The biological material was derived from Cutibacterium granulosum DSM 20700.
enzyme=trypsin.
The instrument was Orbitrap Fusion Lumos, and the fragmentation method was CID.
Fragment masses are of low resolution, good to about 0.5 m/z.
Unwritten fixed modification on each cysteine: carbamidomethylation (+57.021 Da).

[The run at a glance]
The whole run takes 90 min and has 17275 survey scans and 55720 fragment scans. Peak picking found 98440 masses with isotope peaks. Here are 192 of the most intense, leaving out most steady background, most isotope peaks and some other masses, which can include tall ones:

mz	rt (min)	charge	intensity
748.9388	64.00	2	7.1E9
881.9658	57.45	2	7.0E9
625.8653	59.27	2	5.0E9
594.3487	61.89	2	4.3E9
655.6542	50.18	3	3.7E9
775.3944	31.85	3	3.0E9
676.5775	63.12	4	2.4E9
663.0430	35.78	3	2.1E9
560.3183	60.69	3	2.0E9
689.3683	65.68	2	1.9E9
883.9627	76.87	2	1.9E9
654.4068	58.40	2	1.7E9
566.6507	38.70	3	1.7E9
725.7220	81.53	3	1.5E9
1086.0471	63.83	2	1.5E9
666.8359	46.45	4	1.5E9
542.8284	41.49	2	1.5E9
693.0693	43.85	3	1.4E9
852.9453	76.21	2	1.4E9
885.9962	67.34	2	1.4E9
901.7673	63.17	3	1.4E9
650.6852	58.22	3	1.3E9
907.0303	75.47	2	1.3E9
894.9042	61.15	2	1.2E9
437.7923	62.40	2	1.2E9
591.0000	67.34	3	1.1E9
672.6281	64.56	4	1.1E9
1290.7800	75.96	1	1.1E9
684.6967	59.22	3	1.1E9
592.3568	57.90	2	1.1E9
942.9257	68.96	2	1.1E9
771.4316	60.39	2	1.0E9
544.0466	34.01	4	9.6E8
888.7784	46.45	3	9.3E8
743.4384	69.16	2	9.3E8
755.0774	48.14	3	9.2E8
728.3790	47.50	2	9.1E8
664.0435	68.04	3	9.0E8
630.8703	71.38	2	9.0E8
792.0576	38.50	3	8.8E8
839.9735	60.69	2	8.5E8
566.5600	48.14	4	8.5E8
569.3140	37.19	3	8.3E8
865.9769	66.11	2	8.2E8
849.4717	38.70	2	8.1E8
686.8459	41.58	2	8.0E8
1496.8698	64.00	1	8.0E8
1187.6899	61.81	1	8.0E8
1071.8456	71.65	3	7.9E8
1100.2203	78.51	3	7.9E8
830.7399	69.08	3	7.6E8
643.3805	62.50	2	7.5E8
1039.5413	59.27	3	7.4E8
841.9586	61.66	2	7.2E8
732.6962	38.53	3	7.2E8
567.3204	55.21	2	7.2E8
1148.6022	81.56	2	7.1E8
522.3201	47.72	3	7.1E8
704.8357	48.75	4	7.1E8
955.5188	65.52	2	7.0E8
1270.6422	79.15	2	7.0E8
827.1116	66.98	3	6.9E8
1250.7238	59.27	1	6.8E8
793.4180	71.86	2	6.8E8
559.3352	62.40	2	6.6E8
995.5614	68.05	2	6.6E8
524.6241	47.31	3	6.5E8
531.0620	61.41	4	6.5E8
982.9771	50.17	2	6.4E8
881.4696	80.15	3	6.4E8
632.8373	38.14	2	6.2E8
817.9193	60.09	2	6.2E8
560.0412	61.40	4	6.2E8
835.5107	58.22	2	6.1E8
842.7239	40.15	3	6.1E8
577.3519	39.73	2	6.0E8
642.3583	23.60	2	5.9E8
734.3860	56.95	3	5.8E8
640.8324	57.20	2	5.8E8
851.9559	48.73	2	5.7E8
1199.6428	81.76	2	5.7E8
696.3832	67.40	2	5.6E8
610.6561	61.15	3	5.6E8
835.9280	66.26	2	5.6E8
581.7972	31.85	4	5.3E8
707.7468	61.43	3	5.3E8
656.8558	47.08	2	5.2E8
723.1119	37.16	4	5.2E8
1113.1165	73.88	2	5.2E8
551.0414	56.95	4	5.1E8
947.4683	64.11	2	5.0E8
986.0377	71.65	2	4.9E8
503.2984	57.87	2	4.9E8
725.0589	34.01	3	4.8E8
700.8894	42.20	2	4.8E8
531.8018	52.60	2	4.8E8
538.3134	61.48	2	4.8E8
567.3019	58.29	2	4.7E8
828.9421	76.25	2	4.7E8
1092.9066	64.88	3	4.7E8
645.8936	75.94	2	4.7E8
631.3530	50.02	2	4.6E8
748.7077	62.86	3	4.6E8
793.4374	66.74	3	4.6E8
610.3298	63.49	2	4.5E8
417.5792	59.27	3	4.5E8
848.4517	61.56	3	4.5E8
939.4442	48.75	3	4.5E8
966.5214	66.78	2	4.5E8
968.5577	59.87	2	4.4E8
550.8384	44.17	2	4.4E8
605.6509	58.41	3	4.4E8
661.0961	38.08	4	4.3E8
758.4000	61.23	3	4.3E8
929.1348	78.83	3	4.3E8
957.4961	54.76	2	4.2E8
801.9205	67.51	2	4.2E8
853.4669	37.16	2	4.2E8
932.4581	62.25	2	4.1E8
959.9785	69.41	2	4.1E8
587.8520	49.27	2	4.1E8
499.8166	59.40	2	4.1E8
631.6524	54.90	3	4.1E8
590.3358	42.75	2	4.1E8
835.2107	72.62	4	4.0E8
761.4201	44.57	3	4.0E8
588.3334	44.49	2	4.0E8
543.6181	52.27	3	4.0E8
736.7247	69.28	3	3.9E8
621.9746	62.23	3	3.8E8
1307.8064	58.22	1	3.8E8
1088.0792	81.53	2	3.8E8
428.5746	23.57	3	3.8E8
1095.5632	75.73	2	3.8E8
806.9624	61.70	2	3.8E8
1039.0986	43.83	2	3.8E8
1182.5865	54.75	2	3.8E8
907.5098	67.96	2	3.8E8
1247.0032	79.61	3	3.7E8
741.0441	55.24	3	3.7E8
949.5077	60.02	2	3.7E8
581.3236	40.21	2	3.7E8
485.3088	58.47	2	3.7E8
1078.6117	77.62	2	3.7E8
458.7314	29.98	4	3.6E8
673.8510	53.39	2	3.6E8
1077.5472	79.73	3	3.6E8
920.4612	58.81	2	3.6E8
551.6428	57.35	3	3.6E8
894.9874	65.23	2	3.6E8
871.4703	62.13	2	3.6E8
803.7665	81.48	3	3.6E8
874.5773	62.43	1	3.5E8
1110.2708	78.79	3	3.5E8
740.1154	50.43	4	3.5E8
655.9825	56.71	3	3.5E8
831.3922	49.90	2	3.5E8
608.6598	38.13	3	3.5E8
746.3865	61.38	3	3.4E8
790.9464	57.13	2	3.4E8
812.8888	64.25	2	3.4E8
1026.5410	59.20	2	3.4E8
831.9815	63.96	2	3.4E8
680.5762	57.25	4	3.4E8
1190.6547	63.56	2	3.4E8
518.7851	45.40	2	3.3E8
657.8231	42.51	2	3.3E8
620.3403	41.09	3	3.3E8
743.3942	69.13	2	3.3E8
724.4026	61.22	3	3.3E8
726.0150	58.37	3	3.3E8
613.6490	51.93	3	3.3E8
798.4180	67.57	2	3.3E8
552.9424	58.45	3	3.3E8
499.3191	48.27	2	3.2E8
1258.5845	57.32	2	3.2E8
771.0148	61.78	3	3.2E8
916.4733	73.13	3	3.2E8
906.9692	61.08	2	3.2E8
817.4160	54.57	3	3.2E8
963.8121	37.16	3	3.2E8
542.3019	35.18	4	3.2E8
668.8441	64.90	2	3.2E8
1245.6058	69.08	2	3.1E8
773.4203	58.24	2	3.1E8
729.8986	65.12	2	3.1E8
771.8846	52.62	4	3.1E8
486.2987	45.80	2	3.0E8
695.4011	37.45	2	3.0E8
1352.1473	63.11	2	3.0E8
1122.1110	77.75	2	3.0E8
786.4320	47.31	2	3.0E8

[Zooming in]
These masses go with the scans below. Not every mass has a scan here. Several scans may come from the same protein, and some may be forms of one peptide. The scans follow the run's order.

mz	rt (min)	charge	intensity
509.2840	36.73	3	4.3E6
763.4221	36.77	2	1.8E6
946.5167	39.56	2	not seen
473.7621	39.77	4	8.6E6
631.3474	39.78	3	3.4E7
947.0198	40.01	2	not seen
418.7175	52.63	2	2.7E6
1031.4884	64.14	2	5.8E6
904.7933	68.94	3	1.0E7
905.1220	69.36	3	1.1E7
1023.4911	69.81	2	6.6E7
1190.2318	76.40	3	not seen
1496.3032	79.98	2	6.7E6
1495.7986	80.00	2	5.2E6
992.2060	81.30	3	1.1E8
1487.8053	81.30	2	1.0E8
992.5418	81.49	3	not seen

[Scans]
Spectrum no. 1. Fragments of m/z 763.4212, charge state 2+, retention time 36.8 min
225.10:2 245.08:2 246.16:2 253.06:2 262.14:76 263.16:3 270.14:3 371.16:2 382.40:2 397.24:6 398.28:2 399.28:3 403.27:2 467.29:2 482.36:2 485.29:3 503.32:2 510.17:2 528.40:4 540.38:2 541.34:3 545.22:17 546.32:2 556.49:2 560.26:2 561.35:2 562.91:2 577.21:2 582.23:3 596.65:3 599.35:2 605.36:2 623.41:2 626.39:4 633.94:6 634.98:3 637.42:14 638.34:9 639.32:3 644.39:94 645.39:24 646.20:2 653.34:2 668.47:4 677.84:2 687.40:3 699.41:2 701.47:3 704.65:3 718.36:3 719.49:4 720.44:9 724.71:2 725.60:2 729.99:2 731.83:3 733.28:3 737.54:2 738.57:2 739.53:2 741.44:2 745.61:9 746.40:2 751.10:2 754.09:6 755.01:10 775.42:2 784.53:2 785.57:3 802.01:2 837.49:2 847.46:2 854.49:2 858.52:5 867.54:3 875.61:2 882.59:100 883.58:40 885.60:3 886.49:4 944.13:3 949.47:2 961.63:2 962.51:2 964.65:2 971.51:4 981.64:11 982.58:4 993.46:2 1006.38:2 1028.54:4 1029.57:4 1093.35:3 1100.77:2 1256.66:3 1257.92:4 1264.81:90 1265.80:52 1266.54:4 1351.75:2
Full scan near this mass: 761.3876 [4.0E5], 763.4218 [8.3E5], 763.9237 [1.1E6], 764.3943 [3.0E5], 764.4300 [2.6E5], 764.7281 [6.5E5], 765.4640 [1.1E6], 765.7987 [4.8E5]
Interpreted peaks: b8 (882.59) | y6 (644.39) | b12 (1264.81) | y2 (262.14) | b12+i (1265.80) | b8+i (883.58) | y6+i (645.39) | y5 (545.22) | b9 (981.64) | y8 (858.52) | y6-18 (626.39) | b9+i (982.58) | y10 (1028.54) | y9 (971.51) | b6 (668.47) | b3 (399.28) | b2 (270.14) | y12 (1256.66) | y2-17 (245.08) | y7-18 (741.44) | b9-17 (964.65) | y5+i (546.32) | b13 (1351.75)
Peptide call: LREVGLVDVPADSR, 0.99

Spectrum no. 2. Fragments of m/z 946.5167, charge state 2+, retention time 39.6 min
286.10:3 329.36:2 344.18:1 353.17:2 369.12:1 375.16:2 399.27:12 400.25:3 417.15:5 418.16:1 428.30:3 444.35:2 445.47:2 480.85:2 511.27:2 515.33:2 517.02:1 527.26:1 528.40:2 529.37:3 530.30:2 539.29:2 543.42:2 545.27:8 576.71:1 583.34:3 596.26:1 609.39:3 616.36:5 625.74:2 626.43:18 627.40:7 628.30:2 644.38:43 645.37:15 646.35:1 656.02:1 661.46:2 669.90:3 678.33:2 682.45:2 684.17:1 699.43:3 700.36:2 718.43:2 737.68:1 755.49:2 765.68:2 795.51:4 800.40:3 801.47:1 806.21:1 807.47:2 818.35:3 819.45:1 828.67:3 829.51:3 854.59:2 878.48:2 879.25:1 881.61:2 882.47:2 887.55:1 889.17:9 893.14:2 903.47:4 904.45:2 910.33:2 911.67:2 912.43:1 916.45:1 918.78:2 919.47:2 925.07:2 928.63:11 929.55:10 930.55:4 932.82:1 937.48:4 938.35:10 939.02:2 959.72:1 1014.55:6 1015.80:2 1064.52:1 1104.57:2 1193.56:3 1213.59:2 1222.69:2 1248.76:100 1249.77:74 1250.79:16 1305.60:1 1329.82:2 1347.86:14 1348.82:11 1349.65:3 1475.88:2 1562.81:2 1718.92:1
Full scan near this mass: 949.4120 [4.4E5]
Interpreted peaks: y12 (1248.76) | y12+i (1249.77) | b6 (644.38) | b6-18 (626.43) | b6+i (645.37) | y13 (1347.86) | b4-18 (399.27) | y13+i (1348.82) | prec-17(2+) (938.35) | y17(2+) (889.17) | b5 (545.27) | y10 (1014.55) | a6 (616.36) | b4 (417.15) | prec-18(2+) (937.48) | b13 (1349.65) | y8 (828.67) | b3-18 (286.10) | y7 (699.43) | b4-18+i (400.25) | b11 (1193.56) | b8 (878.48) | y5 (543.42) | b4+i (418.16)
Peptide call: DTSLKVPHGEEGVVIGVR, 0.99

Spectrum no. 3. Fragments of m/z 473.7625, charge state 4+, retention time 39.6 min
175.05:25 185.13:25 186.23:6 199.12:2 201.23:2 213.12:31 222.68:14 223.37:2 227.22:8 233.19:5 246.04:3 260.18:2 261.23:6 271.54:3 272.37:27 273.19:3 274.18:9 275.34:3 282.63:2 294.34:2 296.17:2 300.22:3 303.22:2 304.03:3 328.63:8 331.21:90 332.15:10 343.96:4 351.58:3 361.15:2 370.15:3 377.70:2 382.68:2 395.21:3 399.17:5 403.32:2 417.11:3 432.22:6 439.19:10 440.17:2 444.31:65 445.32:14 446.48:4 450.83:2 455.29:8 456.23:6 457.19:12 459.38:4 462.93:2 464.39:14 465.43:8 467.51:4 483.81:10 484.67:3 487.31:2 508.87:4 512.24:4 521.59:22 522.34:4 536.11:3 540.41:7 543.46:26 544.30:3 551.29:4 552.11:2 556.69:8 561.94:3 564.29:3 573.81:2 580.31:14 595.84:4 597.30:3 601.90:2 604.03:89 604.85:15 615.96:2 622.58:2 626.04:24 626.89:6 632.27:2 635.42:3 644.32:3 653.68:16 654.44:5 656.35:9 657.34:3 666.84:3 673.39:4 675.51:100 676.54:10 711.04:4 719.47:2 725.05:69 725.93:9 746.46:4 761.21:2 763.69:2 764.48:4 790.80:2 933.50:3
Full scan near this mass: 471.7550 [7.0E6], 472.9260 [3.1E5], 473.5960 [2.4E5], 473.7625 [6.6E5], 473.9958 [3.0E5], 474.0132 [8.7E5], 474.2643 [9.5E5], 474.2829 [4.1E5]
Interpreted peaks: b13(2+) (675.51) | y3 (331.21) | b14(2+) (725.05) | y4 (444.31) | y5(2+) (272.37) | y5 (543.46) | y1 (175.05) | b12(2+) (626.04) | b15(3+) (521.59) | y4(2+) (222.68) | y4+i (445.32) | b14(3+) (483.81) | y2 (274.18) | b4-18 (399.17) | b11(2+) (597.30) | y5+i (544.30) | b3 (304.03) | b6 (644.32)
Peptide call: DTSLKVPHGEEGVVIGVR, 0.99

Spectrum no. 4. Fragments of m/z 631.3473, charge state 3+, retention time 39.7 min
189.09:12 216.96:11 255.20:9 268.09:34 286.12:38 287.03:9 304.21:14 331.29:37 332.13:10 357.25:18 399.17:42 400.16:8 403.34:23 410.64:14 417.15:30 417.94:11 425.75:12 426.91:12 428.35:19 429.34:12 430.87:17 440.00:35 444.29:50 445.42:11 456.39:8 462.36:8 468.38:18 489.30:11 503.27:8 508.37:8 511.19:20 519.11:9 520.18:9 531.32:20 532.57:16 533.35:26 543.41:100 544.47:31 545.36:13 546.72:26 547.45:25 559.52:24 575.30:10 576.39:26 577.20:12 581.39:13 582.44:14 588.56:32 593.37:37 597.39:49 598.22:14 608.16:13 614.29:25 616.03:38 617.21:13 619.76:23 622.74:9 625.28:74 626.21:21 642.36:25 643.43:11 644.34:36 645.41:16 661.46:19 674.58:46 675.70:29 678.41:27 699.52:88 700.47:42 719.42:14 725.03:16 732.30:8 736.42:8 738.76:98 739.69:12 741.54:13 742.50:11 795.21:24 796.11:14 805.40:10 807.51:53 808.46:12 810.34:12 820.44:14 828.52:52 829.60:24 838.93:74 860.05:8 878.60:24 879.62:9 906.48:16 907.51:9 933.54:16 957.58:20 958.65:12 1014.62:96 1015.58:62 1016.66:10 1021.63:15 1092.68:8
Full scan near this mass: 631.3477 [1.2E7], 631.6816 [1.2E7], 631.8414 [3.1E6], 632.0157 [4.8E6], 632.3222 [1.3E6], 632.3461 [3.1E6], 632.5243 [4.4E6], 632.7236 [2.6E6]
Same neutral mass as scan 3, in a different charge state and at about the same time. Recurring here: scan 3's b3, b6, b11(2+), b14(2+), y3, y4 and y5.
Interpreted peaks: y5 (543.41) | y14(2+) (738.76) | y10 (1014.62) | y7 (699.52) | y16(2+) (838.93) | y10+i (1015.58) | y8 (828.52) | y4 (444.29) | b11(2+) (597.39) | y13(2+) (674.58) | y7+i (700.47) | b3-18 (286.12) | y3 (331.29) | y17(3+) (593.37) | b6 (644.34) | b8(2+) (440.00) | y5+i (544.47) | b4 or y12(3+) (417.15) | y11(2+) (576.39) | b8 (878.60) | y15(2+) (795.21) | y8+i (829.60) | y9 (957.58) | b9(2+) (468.38) | b14(2+) (725.03) | b6+i (645.41) | b3 (304.21) | b7 (741.54) | y9+i (958.65) | a2 (189.09) | y4+i (445.42) | b8+i (879.62)
Peptide call: DTSLKVPHGEEGVVIGVR, 0.99

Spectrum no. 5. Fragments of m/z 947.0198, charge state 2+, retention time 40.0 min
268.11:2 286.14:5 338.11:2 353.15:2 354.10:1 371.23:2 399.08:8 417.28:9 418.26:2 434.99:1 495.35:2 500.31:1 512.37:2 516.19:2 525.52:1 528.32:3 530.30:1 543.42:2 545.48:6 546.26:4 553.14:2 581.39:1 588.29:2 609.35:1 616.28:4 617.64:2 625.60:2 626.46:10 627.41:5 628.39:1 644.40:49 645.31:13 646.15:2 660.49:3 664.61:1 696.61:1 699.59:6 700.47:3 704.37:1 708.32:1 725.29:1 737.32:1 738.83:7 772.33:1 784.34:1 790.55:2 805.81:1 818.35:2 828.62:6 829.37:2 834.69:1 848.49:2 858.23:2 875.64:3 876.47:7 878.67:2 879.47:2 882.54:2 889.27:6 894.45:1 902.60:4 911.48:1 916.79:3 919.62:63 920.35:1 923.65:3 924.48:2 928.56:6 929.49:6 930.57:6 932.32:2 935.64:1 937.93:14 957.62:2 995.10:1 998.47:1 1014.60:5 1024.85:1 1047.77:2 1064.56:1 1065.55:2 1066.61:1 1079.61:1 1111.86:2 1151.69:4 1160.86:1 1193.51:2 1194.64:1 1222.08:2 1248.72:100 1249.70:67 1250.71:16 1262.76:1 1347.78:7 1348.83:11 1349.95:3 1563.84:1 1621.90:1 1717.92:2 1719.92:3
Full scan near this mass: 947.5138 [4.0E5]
Interpreted peaks: y12 (1248.72) | y12+i (1249.70) | b6 (644.40) | b12 (1250.71) | b6+i (645.31) | b6-18 (626.46) | b4 (417.28) | y13 (1347.78) | y17(2+) (889.27) | b5 (545.48) | y7 (699.59) | y8 (828.62) | b3-18 (286.14) | y10 (1014.60) | y11 (1151.69) | b5-17 (528.32) | y7+i (700.47) | y5 (543.42) | b8 (878.67) | b4+i (418.26)
Peptide call: DTSLKVPHGEEGVVIGVR as its M+1 isotope, 0.99

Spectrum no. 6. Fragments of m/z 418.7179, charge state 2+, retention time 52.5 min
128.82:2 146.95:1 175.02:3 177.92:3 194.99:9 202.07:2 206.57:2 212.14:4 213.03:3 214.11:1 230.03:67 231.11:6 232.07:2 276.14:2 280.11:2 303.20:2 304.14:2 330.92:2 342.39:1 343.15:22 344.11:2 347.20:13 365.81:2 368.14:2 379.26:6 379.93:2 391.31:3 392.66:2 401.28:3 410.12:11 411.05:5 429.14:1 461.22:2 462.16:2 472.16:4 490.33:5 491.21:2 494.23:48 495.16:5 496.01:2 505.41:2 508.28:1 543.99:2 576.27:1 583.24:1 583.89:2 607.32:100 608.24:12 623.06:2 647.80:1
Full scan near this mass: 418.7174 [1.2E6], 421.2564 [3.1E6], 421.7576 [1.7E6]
Interpreted peaks: y5 (607.32) | b2 (230.03) | y4 (494.23) | b3 (343.15) | y3 (347.20) | y5+i (608.24) | y4+i (495.16) | b4 (490.33) | b4-18 (472.16) | b2-18 (212.14) | y1 (175.02) | a2 (202.07) | b4+i (491.21)
Peptide call: TQLFDGR, 0.99

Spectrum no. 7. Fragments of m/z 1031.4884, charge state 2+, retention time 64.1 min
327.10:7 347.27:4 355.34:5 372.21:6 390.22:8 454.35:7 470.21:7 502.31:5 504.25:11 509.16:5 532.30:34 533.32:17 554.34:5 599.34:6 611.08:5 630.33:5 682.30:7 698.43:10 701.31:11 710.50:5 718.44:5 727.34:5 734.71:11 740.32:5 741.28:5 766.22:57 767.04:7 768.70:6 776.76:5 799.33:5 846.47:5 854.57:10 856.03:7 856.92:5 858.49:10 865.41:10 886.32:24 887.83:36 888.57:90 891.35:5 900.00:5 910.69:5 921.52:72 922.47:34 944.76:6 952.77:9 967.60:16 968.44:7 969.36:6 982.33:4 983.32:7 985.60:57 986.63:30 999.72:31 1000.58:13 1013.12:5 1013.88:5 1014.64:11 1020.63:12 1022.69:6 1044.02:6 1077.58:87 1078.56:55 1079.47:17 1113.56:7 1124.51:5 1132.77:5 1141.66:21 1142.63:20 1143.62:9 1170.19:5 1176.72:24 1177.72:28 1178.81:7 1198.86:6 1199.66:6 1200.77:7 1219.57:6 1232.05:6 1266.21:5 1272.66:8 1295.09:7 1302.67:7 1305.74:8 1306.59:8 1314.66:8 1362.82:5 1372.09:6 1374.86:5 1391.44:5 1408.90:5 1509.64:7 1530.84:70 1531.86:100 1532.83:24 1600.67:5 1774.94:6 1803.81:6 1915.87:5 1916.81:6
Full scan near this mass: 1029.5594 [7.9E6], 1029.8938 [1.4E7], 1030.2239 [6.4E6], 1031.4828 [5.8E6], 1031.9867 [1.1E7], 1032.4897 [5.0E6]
Interpreted peaks: y9 (1077.58) | y7 (921.52) | y13 (1530.84) | y13(2+) (766.22) | b9 (985.60) | y9+i (1078.56) | y15(2+) (887.83) | y7+i (922.47) | b5 (532.30) | b9+i (986.63) | y10 (1176.72) | b8 (886.32) | b11 (1141.66) | b9-18 (967.60) | y8 (1020.63) | a10 (1014.64) | a5 (504.25) | y5 (701.31) | a8 (858.49) | y16(2+) (952.77) | y11+i (1306.59) | y11 (1305.74) | y15 (1774.94) | prec-18(2+) (1022.69) | b17+i (1916.81) | y6-18 (846.47) | y4 (554.34) | b17 (1915.87) | b7-17 (740.32)
Peptide call: TGEPFPQEVGVGYM[+15.9949]YMLK, 0.90; TGEPFPQEVGVGYMYM[+15.9949]LK, 0.05
The peaks do not settle the modification site.

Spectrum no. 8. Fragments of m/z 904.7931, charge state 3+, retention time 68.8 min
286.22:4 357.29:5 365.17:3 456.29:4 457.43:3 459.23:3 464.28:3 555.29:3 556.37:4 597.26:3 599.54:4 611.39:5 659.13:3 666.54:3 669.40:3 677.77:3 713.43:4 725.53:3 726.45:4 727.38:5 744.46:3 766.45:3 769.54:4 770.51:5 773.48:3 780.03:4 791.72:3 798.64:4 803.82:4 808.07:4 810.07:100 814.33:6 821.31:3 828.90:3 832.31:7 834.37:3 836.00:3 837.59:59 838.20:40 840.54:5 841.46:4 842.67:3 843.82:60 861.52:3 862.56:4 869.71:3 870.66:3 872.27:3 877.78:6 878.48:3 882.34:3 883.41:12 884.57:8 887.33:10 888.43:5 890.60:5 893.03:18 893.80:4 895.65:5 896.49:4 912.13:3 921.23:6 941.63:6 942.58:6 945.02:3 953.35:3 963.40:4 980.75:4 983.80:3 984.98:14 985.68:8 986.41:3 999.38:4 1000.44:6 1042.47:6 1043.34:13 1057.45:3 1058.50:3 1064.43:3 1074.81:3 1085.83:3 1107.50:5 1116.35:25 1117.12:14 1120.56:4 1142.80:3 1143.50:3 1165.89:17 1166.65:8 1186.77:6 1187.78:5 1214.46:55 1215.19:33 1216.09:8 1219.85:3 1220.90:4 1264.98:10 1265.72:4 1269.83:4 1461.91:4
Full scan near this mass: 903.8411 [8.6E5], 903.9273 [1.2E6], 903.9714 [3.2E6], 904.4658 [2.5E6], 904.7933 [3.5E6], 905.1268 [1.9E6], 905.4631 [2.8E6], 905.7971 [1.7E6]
Interpreted peaks: y22(3+) (810.07) | y23(3+) (843.82) | y23-18(3+) (837.59) | y22(2+) (1214.46) | y20(2+) (1116.35) | y21(2+) (1165.89) | y18(2+) (984.98) | y23(2+) (1264.98) | y8 (941.63) | b3 (286.22) | y6 (713.43)
Peptide call: LATPVFDGATEEEIQGLLDNGRPNR, 0.99

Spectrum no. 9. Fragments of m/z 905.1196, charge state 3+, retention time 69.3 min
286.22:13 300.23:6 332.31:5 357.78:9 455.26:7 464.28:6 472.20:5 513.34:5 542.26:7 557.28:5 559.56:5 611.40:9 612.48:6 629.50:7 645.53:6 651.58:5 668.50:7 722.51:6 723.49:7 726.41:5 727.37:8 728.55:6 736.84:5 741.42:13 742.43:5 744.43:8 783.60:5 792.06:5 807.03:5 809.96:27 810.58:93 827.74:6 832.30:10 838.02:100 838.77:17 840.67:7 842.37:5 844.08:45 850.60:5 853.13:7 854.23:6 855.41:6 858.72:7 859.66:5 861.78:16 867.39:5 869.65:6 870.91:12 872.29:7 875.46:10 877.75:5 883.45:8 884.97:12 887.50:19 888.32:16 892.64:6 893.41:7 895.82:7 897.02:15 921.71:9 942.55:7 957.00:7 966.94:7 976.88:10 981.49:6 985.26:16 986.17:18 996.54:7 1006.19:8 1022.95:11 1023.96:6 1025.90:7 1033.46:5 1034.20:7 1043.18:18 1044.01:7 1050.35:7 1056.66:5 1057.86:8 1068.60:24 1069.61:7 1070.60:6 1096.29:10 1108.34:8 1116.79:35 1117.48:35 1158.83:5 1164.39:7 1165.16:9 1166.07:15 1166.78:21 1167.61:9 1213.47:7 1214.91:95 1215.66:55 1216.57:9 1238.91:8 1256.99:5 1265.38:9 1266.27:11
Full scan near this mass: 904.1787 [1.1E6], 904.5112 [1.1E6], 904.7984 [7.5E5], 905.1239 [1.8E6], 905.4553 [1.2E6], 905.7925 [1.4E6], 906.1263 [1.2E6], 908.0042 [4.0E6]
Against scan 8, the neutral mass is about 0.98 Da heavier. Shared peaks include that scan's b3, y20(2+), y21(2+), y22(2+), y23(2+) and y23(3+).
Interpreted peaks: y22(2+) (1214.91) | y23(3+) (844.08) | y20(2+) (1116.79) | y19(2+) (1043.18) | y21(2+) (1166.07) | b3 (286.22) | y15(2+) (870.91) | y16(2+) (921.71) | y23(2+) (1265.38) | b6-18 (611.40) | y6(2+) (357.78) | b7 (744.43) | y17(2+) (957.00) | y4 (542.26) | y8 (942.55) | b6 (629.50) | b5-18 (464.28) | b7-18 (726.41)
Peptide call: LATPVFDGATEEEIQGLLDN[+0.9840]GRPNR, 0.80; LATPVFDGATEEEIQGLLDNGRPN[+0.9840]R, 0.10
The peaks do not settle the modification site.

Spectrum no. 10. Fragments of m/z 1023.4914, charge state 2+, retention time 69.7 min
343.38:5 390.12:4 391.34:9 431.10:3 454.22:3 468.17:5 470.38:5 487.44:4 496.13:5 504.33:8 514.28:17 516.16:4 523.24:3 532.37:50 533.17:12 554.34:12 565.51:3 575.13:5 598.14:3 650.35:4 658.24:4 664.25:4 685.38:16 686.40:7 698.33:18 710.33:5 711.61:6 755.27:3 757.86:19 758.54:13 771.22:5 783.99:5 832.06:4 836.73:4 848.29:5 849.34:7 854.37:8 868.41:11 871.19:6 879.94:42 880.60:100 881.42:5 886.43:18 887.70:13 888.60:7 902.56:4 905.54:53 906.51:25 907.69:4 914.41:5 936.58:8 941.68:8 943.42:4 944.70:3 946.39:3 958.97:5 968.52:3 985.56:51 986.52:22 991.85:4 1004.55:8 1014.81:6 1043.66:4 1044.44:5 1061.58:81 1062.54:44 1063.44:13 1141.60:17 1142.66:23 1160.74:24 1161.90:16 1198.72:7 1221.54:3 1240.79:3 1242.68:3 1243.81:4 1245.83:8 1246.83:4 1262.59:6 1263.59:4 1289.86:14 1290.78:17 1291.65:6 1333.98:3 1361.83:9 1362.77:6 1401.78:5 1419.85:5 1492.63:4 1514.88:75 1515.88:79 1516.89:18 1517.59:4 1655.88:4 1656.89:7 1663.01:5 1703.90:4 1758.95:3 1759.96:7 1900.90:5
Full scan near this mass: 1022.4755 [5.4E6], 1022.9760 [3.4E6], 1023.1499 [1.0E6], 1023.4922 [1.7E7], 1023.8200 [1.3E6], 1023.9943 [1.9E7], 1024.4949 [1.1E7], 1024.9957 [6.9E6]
Relative to scan 7, this peptide measures about 15.99 Da lighter. The peaks in common include scan 7's b5, b8, b9, b11 and y4. Moved by the same mass: that scan's y5 to 685.38, y7 to 905.54, y8 to 1004.55, y9 to 1061.58, y10 to 1160.74.
Interpreted peaks: y9 (1061.58) | y13+i (1515.88) | y13 (1514.88) | y7 (905.54) | b9 (985.56) | b5 (532.37) | y9+i (1062.54) | y15(2+) (879.94) | y7+i (906.51) | y10 (1160.74) | y10-18 (1142.66) | b9+i (986.52) | y13(2+) (757.86) | b8 (886.43) | b5-18 (514.28) | b11 (1141.60) | y10+i (1161.90) | y5 (685.38) | y11 (1289.86) | y7-18 (887.70) | y4 (554.34) | b8-18 (868.41) | b13 (1361.83) | y3 (391.34) | y8 (1004.55) | a5 (504.33) | b12 (1198.72) | y5+i (686.40) | b13+i (1362.77) | b14 (1492.63) | b15 (1655.88) | b9-17 (968.52) | y16(2+) (944.70)
Peptide call: TGEPFPQEVGVGYMYMLK, 0.99

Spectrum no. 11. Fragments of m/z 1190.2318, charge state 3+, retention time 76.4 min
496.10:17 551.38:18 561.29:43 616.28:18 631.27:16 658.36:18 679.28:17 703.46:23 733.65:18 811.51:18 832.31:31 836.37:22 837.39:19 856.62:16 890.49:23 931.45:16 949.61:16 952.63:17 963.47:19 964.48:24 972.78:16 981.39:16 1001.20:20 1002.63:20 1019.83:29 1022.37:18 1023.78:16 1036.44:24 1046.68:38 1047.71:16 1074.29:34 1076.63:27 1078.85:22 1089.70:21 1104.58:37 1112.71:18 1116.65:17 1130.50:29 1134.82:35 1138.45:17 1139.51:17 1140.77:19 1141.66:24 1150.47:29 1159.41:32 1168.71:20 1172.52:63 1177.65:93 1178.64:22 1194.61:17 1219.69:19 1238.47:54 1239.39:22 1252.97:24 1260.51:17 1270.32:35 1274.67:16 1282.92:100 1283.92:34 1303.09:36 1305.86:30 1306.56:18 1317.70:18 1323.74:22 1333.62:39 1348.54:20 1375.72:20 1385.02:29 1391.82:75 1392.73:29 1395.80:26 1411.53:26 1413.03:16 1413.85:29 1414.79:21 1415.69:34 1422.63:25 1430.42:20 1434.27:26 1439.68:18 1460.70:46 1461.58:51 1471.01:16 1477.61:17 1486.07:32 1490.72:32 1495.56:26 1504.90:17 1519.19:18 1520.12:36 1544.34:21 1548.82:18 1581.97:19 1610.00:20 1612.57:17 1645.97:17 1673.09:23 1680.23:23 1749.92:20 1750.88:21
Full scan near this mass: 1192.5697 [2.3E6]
Interpreted peaks: y22(2+) (1282.92) | b22(2+) (1238.47) | y4 (561.29) | b23(2+) (1303.09) | b19(2+) (1074.29) | y18(2+) (1036.44) | y23(2+) (1348.54) | y8 (963.47) | y26(2+) (1519.19) | b10 (1139.51) | b17(2+) (952.63) | y24(2+) (1413.03)
Peptide call: MNVGQVLEMHLGWIAHSGWDITQTEGDWAER as its M+2 isotope, 0.98

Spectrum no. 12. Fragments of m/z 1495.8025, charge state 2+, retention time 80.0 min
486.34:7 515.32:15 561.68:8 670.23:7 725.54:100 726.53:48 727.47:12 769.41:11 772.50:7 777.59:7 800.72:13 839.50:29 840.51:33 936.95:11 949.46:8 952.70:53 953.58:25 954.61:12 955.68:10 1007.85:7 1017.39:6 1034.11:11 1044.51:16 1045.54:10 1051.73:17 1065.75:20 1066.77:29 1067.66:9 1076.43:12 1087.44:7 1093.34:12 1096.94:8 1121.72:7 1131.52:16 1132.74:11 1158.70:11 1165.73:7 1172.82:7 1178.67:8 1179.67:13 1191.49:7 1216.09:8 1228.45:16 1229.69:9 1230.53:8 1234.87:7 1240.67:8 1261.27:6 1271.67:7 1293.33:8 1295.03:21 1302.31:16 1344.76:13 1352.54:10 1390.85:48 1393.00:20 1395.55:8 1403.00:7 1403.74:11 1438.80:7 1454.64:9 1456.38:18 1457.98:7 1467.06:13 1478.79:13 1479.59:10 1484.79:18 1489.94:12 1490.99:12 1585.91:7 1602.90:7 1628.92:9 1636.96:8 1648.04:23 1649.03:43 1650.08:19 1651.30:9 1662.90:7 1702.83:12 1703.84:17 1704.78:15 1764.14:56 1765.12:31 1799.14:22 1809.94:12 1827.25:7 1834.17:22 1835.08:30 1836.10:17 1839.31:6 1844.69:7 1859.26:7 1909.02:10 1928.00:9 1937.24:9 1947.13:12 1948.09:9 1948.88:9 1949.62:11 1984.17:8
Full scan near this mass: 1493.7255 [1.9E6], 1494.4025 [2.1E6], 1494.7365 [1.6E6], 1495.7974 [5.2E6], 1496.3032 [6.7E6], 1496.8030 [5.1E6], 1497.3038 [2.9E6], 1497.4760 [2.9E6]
Interpreted peaks: y7 (725.54) | y9 (952.70) | y7+i (726.53) | y18+i (1835.08) | y8 (839.50) | y9+i (953.58) | y16 (1648.04) | y18 (1834.17) | y13 (1393.00) | y10 (1065.75) | b9 (1044.51) | y5 (515.32) | y19 (1947.13) | y14+i (1490.99) | y14 (1489.94) | b9+i (1045.54) | y19+i (1948.09) | a7 (772.50)
Peptide call: VLPVEDM[+15.9949]PFLADGTPVDIILNPLGVPSR, 0.99

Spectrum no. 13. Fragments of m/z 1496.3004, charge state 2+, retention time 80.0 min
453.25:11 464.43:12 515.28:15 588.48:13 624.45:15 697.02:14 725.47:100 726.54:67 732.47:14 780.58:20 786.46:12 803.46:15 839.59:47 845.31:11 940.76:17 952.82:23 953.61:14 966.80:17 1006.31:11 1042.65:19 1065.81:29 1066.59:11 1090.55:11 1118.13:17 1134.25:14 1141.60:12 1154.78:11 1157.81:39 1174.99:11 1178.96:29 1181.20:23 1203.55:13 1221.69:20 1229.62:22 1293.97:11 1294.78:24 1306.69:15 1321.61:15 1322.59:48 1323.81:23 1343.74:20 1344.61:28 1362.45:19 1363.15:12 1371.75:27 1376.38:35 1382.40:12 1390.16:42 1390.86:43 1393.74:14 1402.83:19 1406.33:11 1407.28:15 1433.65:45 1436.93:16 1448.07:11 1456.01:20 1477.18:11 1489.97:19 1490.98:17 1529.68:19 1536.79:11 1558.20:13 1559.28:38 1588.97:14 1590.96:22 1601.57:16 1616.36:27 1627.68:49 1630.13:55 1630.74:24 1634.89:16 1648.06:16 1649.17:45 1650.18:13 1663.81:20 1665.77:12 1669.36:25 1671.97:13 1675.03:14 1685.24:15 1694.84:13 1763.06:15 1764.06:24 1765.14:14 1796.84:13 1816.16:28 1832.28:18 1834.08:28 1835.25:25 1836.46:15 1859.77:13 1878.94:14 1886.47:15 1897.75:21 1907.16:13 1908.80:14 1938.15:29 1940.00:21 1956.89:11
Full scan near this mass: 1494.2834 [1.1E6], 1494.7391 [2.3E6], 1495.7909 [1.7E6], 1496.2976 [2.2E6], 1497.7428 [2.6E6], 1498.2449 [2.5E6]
Interpreted peaks: y7 (725.47) | y8 (839.59) | y26(2+) (1390.16) | b10 (1157.81) | y10 (1065.81) | y11 (1178.96) | y18-18 (1816.16) | y18 (1834.08) | y18+i (1835.25) | y9 (952.82) | y15 (1590.96) | b12 (1343.74) | y14 (1489.97) | y14+i (1490.98) | y16 (1648.06) | y5 (515.28) | y17 (1763.06) | y12 (1293.97)
Peptide call: VLPVEDM[+15.9949]PFLADGTPVDIILNPLGVPSR as its M+1 isotope, 0.75

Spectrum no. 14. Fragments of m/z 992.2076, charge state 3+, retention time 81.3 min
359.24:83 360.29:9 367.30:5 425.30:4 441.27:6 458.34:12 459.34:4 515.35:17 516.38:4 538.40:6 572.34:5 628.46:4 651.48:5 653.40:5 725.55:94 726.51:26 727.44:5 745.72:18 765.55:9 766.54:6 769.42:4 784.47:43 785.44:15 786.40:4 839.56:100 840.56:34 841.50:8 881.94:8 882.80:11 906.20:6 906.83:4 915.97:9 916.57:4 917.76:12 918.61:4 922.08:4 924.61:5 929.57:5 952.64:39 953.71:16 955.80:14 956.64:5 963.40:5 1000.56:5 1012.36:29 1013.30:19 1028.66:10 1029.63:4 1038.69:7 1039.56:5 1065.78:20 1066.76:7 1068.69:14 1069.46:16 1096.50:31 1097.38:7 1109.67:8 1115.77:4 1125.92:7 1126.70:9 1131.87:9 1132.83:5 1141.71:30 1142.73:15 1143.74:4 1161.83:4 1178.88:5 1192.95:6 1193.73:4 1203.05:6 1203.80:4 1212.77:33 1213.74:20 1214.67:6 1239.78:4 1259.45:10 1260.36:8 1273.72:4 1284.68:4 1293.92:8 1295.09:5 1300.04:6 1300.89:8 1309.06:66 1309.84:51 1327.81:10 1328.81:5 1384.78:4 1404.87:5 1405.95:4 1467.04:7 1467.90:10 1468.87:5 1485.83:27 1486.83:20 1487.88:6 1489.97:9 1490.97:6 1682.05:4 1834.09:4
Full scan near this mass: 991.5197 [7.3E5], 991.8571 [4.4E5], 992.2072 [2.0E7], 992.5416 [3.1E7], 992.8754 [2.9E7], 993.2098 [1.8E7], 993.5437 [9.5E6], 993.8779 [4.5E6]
Compared with scan 12, the neutral mass is about 15.99 Da lighter. Recurring here: that scan's y5, y7, y8, y9, y10, y14 and y18. Shifted by that mass: scan 12's b9 to 1028.66.
Interpreted peaks: y8 (839.56) | y7 (725.55) | y3 (359.24) | b25(2+) (1309.06) | b7 (784.47) | y9 (952.64) | y8+i (840.56) | b11 (1212.77) | y21(2+) (1096.50) | b10 (1141.71) | b19(2+) (1012.36) | b14 (1485.83) | y7+i (726.51) | b14+i (1486.83) | b11+i (1213.74) | y10 (1065.78) | y14(2+) (745.72) | y5 (515.35) | y9+i (953.71) | b7+i (785.44) | b10+i (1142.73) | b20(2+) (1068.69) | b18(2+) (955.80) | y4 (458.34) | y18(2+) (917.76) | b12 (1327.81) | b9 (1028.66) | b14-18 (1467.90) | b24(2+) (1259.45) | y14 (1489.97) | y3+i (360.29) | y12 (1293.92) | y20-18(2+) (1038.69) | y10+i (1066.76) | y14+i (1490.97) | b5 (538.40) | b14-18+i (1468.87) | a9 (1000.56) | b6 (653.40) | b12+i (1328.81) | y12+i (1295.09) | y11 (1178.88) | y4+i (459.34) | y18 (1834.09) | b9+i (1029.63) | y6 (628.46) | b13 (1384.78) | b16 (1682.05) | y5+i (516.38)
Peptide call: VLPVEDMPFLADGTPVDIILNPLGVPSR, 0.99

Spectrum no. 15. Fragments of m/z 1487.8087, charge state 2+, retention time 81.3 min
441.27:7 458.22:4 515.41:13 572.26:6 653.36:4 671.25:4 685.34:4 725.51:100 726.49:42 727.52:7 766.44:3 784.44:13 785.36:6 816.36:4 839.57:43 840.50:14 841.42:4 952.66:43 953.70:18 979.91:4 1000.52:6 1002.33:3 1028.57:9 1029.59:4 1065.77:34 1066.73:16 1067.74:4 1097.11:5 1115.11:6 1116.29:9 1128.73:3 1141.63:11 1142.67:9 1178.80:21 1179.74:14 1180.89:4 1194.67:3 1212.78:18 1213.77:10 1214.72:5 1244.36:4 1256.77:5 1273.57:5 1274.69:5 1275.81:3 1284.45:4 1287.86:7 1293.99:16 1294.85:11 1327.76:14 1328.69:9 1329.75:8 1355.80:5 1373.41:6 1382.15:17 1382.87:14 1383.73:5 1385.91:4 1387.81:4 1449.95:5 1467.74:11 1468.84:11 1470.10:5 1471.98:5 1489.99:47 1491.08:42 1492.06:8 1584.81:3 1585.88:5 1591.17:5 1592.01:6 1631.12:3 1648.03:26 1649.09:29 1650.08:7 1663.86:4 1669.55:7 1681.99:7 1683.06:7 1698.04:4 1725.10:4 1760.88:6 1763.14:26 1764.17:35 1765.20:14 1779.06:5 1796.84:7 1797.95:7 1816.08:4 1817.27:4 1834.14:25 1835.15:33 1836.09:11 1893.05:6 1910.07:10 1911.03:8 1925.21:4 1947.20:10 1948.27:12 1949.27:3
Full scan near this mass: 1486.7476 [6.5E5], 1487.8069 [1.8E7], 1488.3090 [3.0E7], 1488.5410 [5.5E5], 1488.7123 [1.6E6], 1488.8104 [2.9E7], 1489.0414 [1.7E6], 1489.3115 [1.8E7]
Same neutral mass as scan 14, at another charge and at about the same time. Shared peaks include scan 14's y7, y8, y9, y10, y11, y12, y14 and y18.
Interpreted peaks: y7 (725.51) | y14 (1489.99) | y8 (839.57) | y9 (952.66) | y7+i (726.49) | y14+i (1491.08) | y17+i (1764.17) | y10 (1065.77) | y18+i (1835.15) | y16+i (1649.09) | y17 (1763.14) | y16 (1648.03) | y18 (1834.14) | y11 (1178.80) | b11 (1212.78) | y9+i (953.70) | y26(2+) (1382.15) | y12 (1293.99) | y10+i (1066.73) | b12 (1327.76) | y8+i (840.50) | y11+i (1179.74) | b7 (784.44) | y5 (515.41) | y19+i (1948.27) | y12+i (1294.85) | b14-18 (1467.74) | b10 (1141.63) | b11+i (1213.77) | b18 (1910.07) | y19 (1947.20) | b10+i (1142.67) | b12+i (1328.69) | b9 (1028.57) | b18+i (1911.03) | y4-17 (441.27) | b17 (1796.84) | b16 (1681.99) | b16+i (1683.06) | b17+i (1797.95) | a9 (1000.52) | b7+i (785.36) | b17-18 (1779.06) | y14-18 (1471.98) | b6 (653.36) | y4 (458.22) | b16-18 (1663.86) | b9+i (1029.59) | y18-18 (1816.08) | y18-18+i (1817.27) | b11-18 (1194.67) | b7-18 (766.44)
Peptide call: VLPVEDMPFLADGTPVDIILNPLGVPSR, 0.99

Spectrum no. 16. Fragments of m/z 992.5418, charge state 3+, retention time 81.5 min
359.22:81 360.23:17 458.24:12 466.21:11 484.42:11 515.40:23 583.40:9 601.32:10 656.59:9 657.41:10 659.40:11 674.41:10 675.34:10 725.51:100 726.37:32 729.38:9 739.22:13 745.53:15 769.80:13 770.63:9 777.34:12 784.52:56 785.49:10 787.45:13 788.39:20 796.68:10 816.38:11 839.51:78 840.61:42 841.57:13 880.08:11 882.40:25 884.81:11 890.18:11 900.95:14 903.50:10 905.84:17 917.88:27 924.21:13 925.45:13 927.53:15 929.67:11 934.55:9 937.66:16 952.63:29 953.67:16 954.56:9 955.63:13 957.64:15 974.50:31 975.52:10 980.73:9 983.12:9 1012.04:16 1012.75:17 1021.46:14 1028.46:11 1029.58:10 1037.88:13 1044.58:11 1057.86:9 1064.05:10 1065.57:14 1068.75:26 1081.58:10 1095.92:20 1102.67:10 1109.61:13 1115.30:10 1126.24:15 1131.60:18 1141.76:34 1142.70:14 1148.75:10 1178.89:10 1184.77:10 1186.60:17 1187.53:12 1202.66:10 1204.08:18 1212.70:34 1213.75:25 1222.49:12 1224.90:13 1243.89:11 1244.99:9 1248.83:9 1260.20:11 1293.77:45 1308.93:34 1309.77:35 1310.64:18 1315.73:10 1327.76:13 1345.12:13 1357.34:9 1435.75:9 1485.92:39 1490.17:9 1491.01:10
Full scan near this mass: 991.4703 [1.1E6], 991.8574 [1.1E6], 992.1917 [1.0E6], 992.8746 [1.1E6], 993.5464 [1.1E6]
Interpreted peaks: y7 (725.51) | y3 (359.22) | y8 (839.51) | b7 (784.52) | y12 (1293.77) | y8+i (840.61) | b14 (1485.92) | b12-18 (1309.77) | b10 (1141.76) | b25(2+) (1308.93) | b11 (1212.70) | y7+i (726.37) | y19(2+) (974.50) | y9 (952.63) | b20(2+) (1068.75) | b11+i (1213.75) | y5 (515.40) | b12-18+i (1310.64) | y3+i (360.23) | y9+i (953.67) | b19(2+) (1012.04) | y14(2+) (745.53) | b10+i (1142.70) | y10 (1065.57) | b12 (1327.76) | b18(2+) (955.63) | y4 (458.24) | b7+i (785.49) | y11 (1178.89) | b26(2+) (1357.34)
Peptide call: VLPVEDMPFLADGTPVDIILNPLGVPSR as its M+1 isotope, 0.99

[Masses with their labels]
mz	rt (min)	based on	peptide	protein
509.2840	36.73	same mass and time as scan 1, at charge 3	LREVGLVDVPADSR	rpoB
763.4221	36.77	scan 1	LREVGLVDVPADSR	rpoB
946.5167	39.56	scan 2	DTSLKVPHGEEGVVIGVR	rpoB
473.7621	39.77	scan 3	DTSLKVPHGEEGVVIGVR	rpoB
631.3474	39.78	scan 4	DTSLKVPHGEEGVVIGVR	rpoB
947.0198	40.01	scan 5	DTSLKVPHGEEGVVIGVR as its M+1 isotope	rpoB
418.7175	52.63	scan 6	TQLFDGR	rpoB
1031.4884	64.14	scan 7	TGEPFPQEVGVGYM[+15.9949]YMLK (site uncertain)	rpoB
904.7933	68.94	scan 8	LATPVFDGATEEEIQGLLDNGRPNR	rpoB
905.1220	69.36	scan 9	LATPVFDGATEEEIQGLLDN[+0.9840]GRPNR (site uncertain)	rpoB
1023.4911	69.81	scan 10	TGEPFPQEVGVGYMYMLK	rpoB
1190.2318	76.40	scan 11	MNVGQVLEMHLGWIAHSGWDITQTEGDWAER as its M+2 isotope	rpoB
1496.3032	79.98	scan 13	VLPVEDM[+15.9949]PFLADGTPVDIILNPLGVPSR as its M+1 isotope (uncertain)	rpoB, if the peptide is right
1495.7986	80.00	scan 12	VLPVEDM[+15.9949]PFLADGTPVDIILNPLGVPSR	rpoB
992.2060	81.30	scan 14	VLPVEDMPFLADGTPVDIILNPLGVPSR	rpoB
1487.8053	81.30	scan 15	VLPVEDMPFLADGTPVDIILNPLGVPSR	rpoB
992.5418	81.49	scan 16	VLPVEDMPFLADGTPVDIILNPLGVPSR as its M+1 isotope	rpoB

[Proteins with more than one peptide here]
- Scans 1, 2, 3, 4, 5, 6, 7, 8, 9, 10, 11, 12, 14, 15 and 16: 7 peptides of DNA-directed RNA polymerase subunit beta (rpoB, A0A9X5LVX0). These scans cover residues 820-837, 885-982 and 994-1018 of its 1160 residues. Scan 13 may belong here too.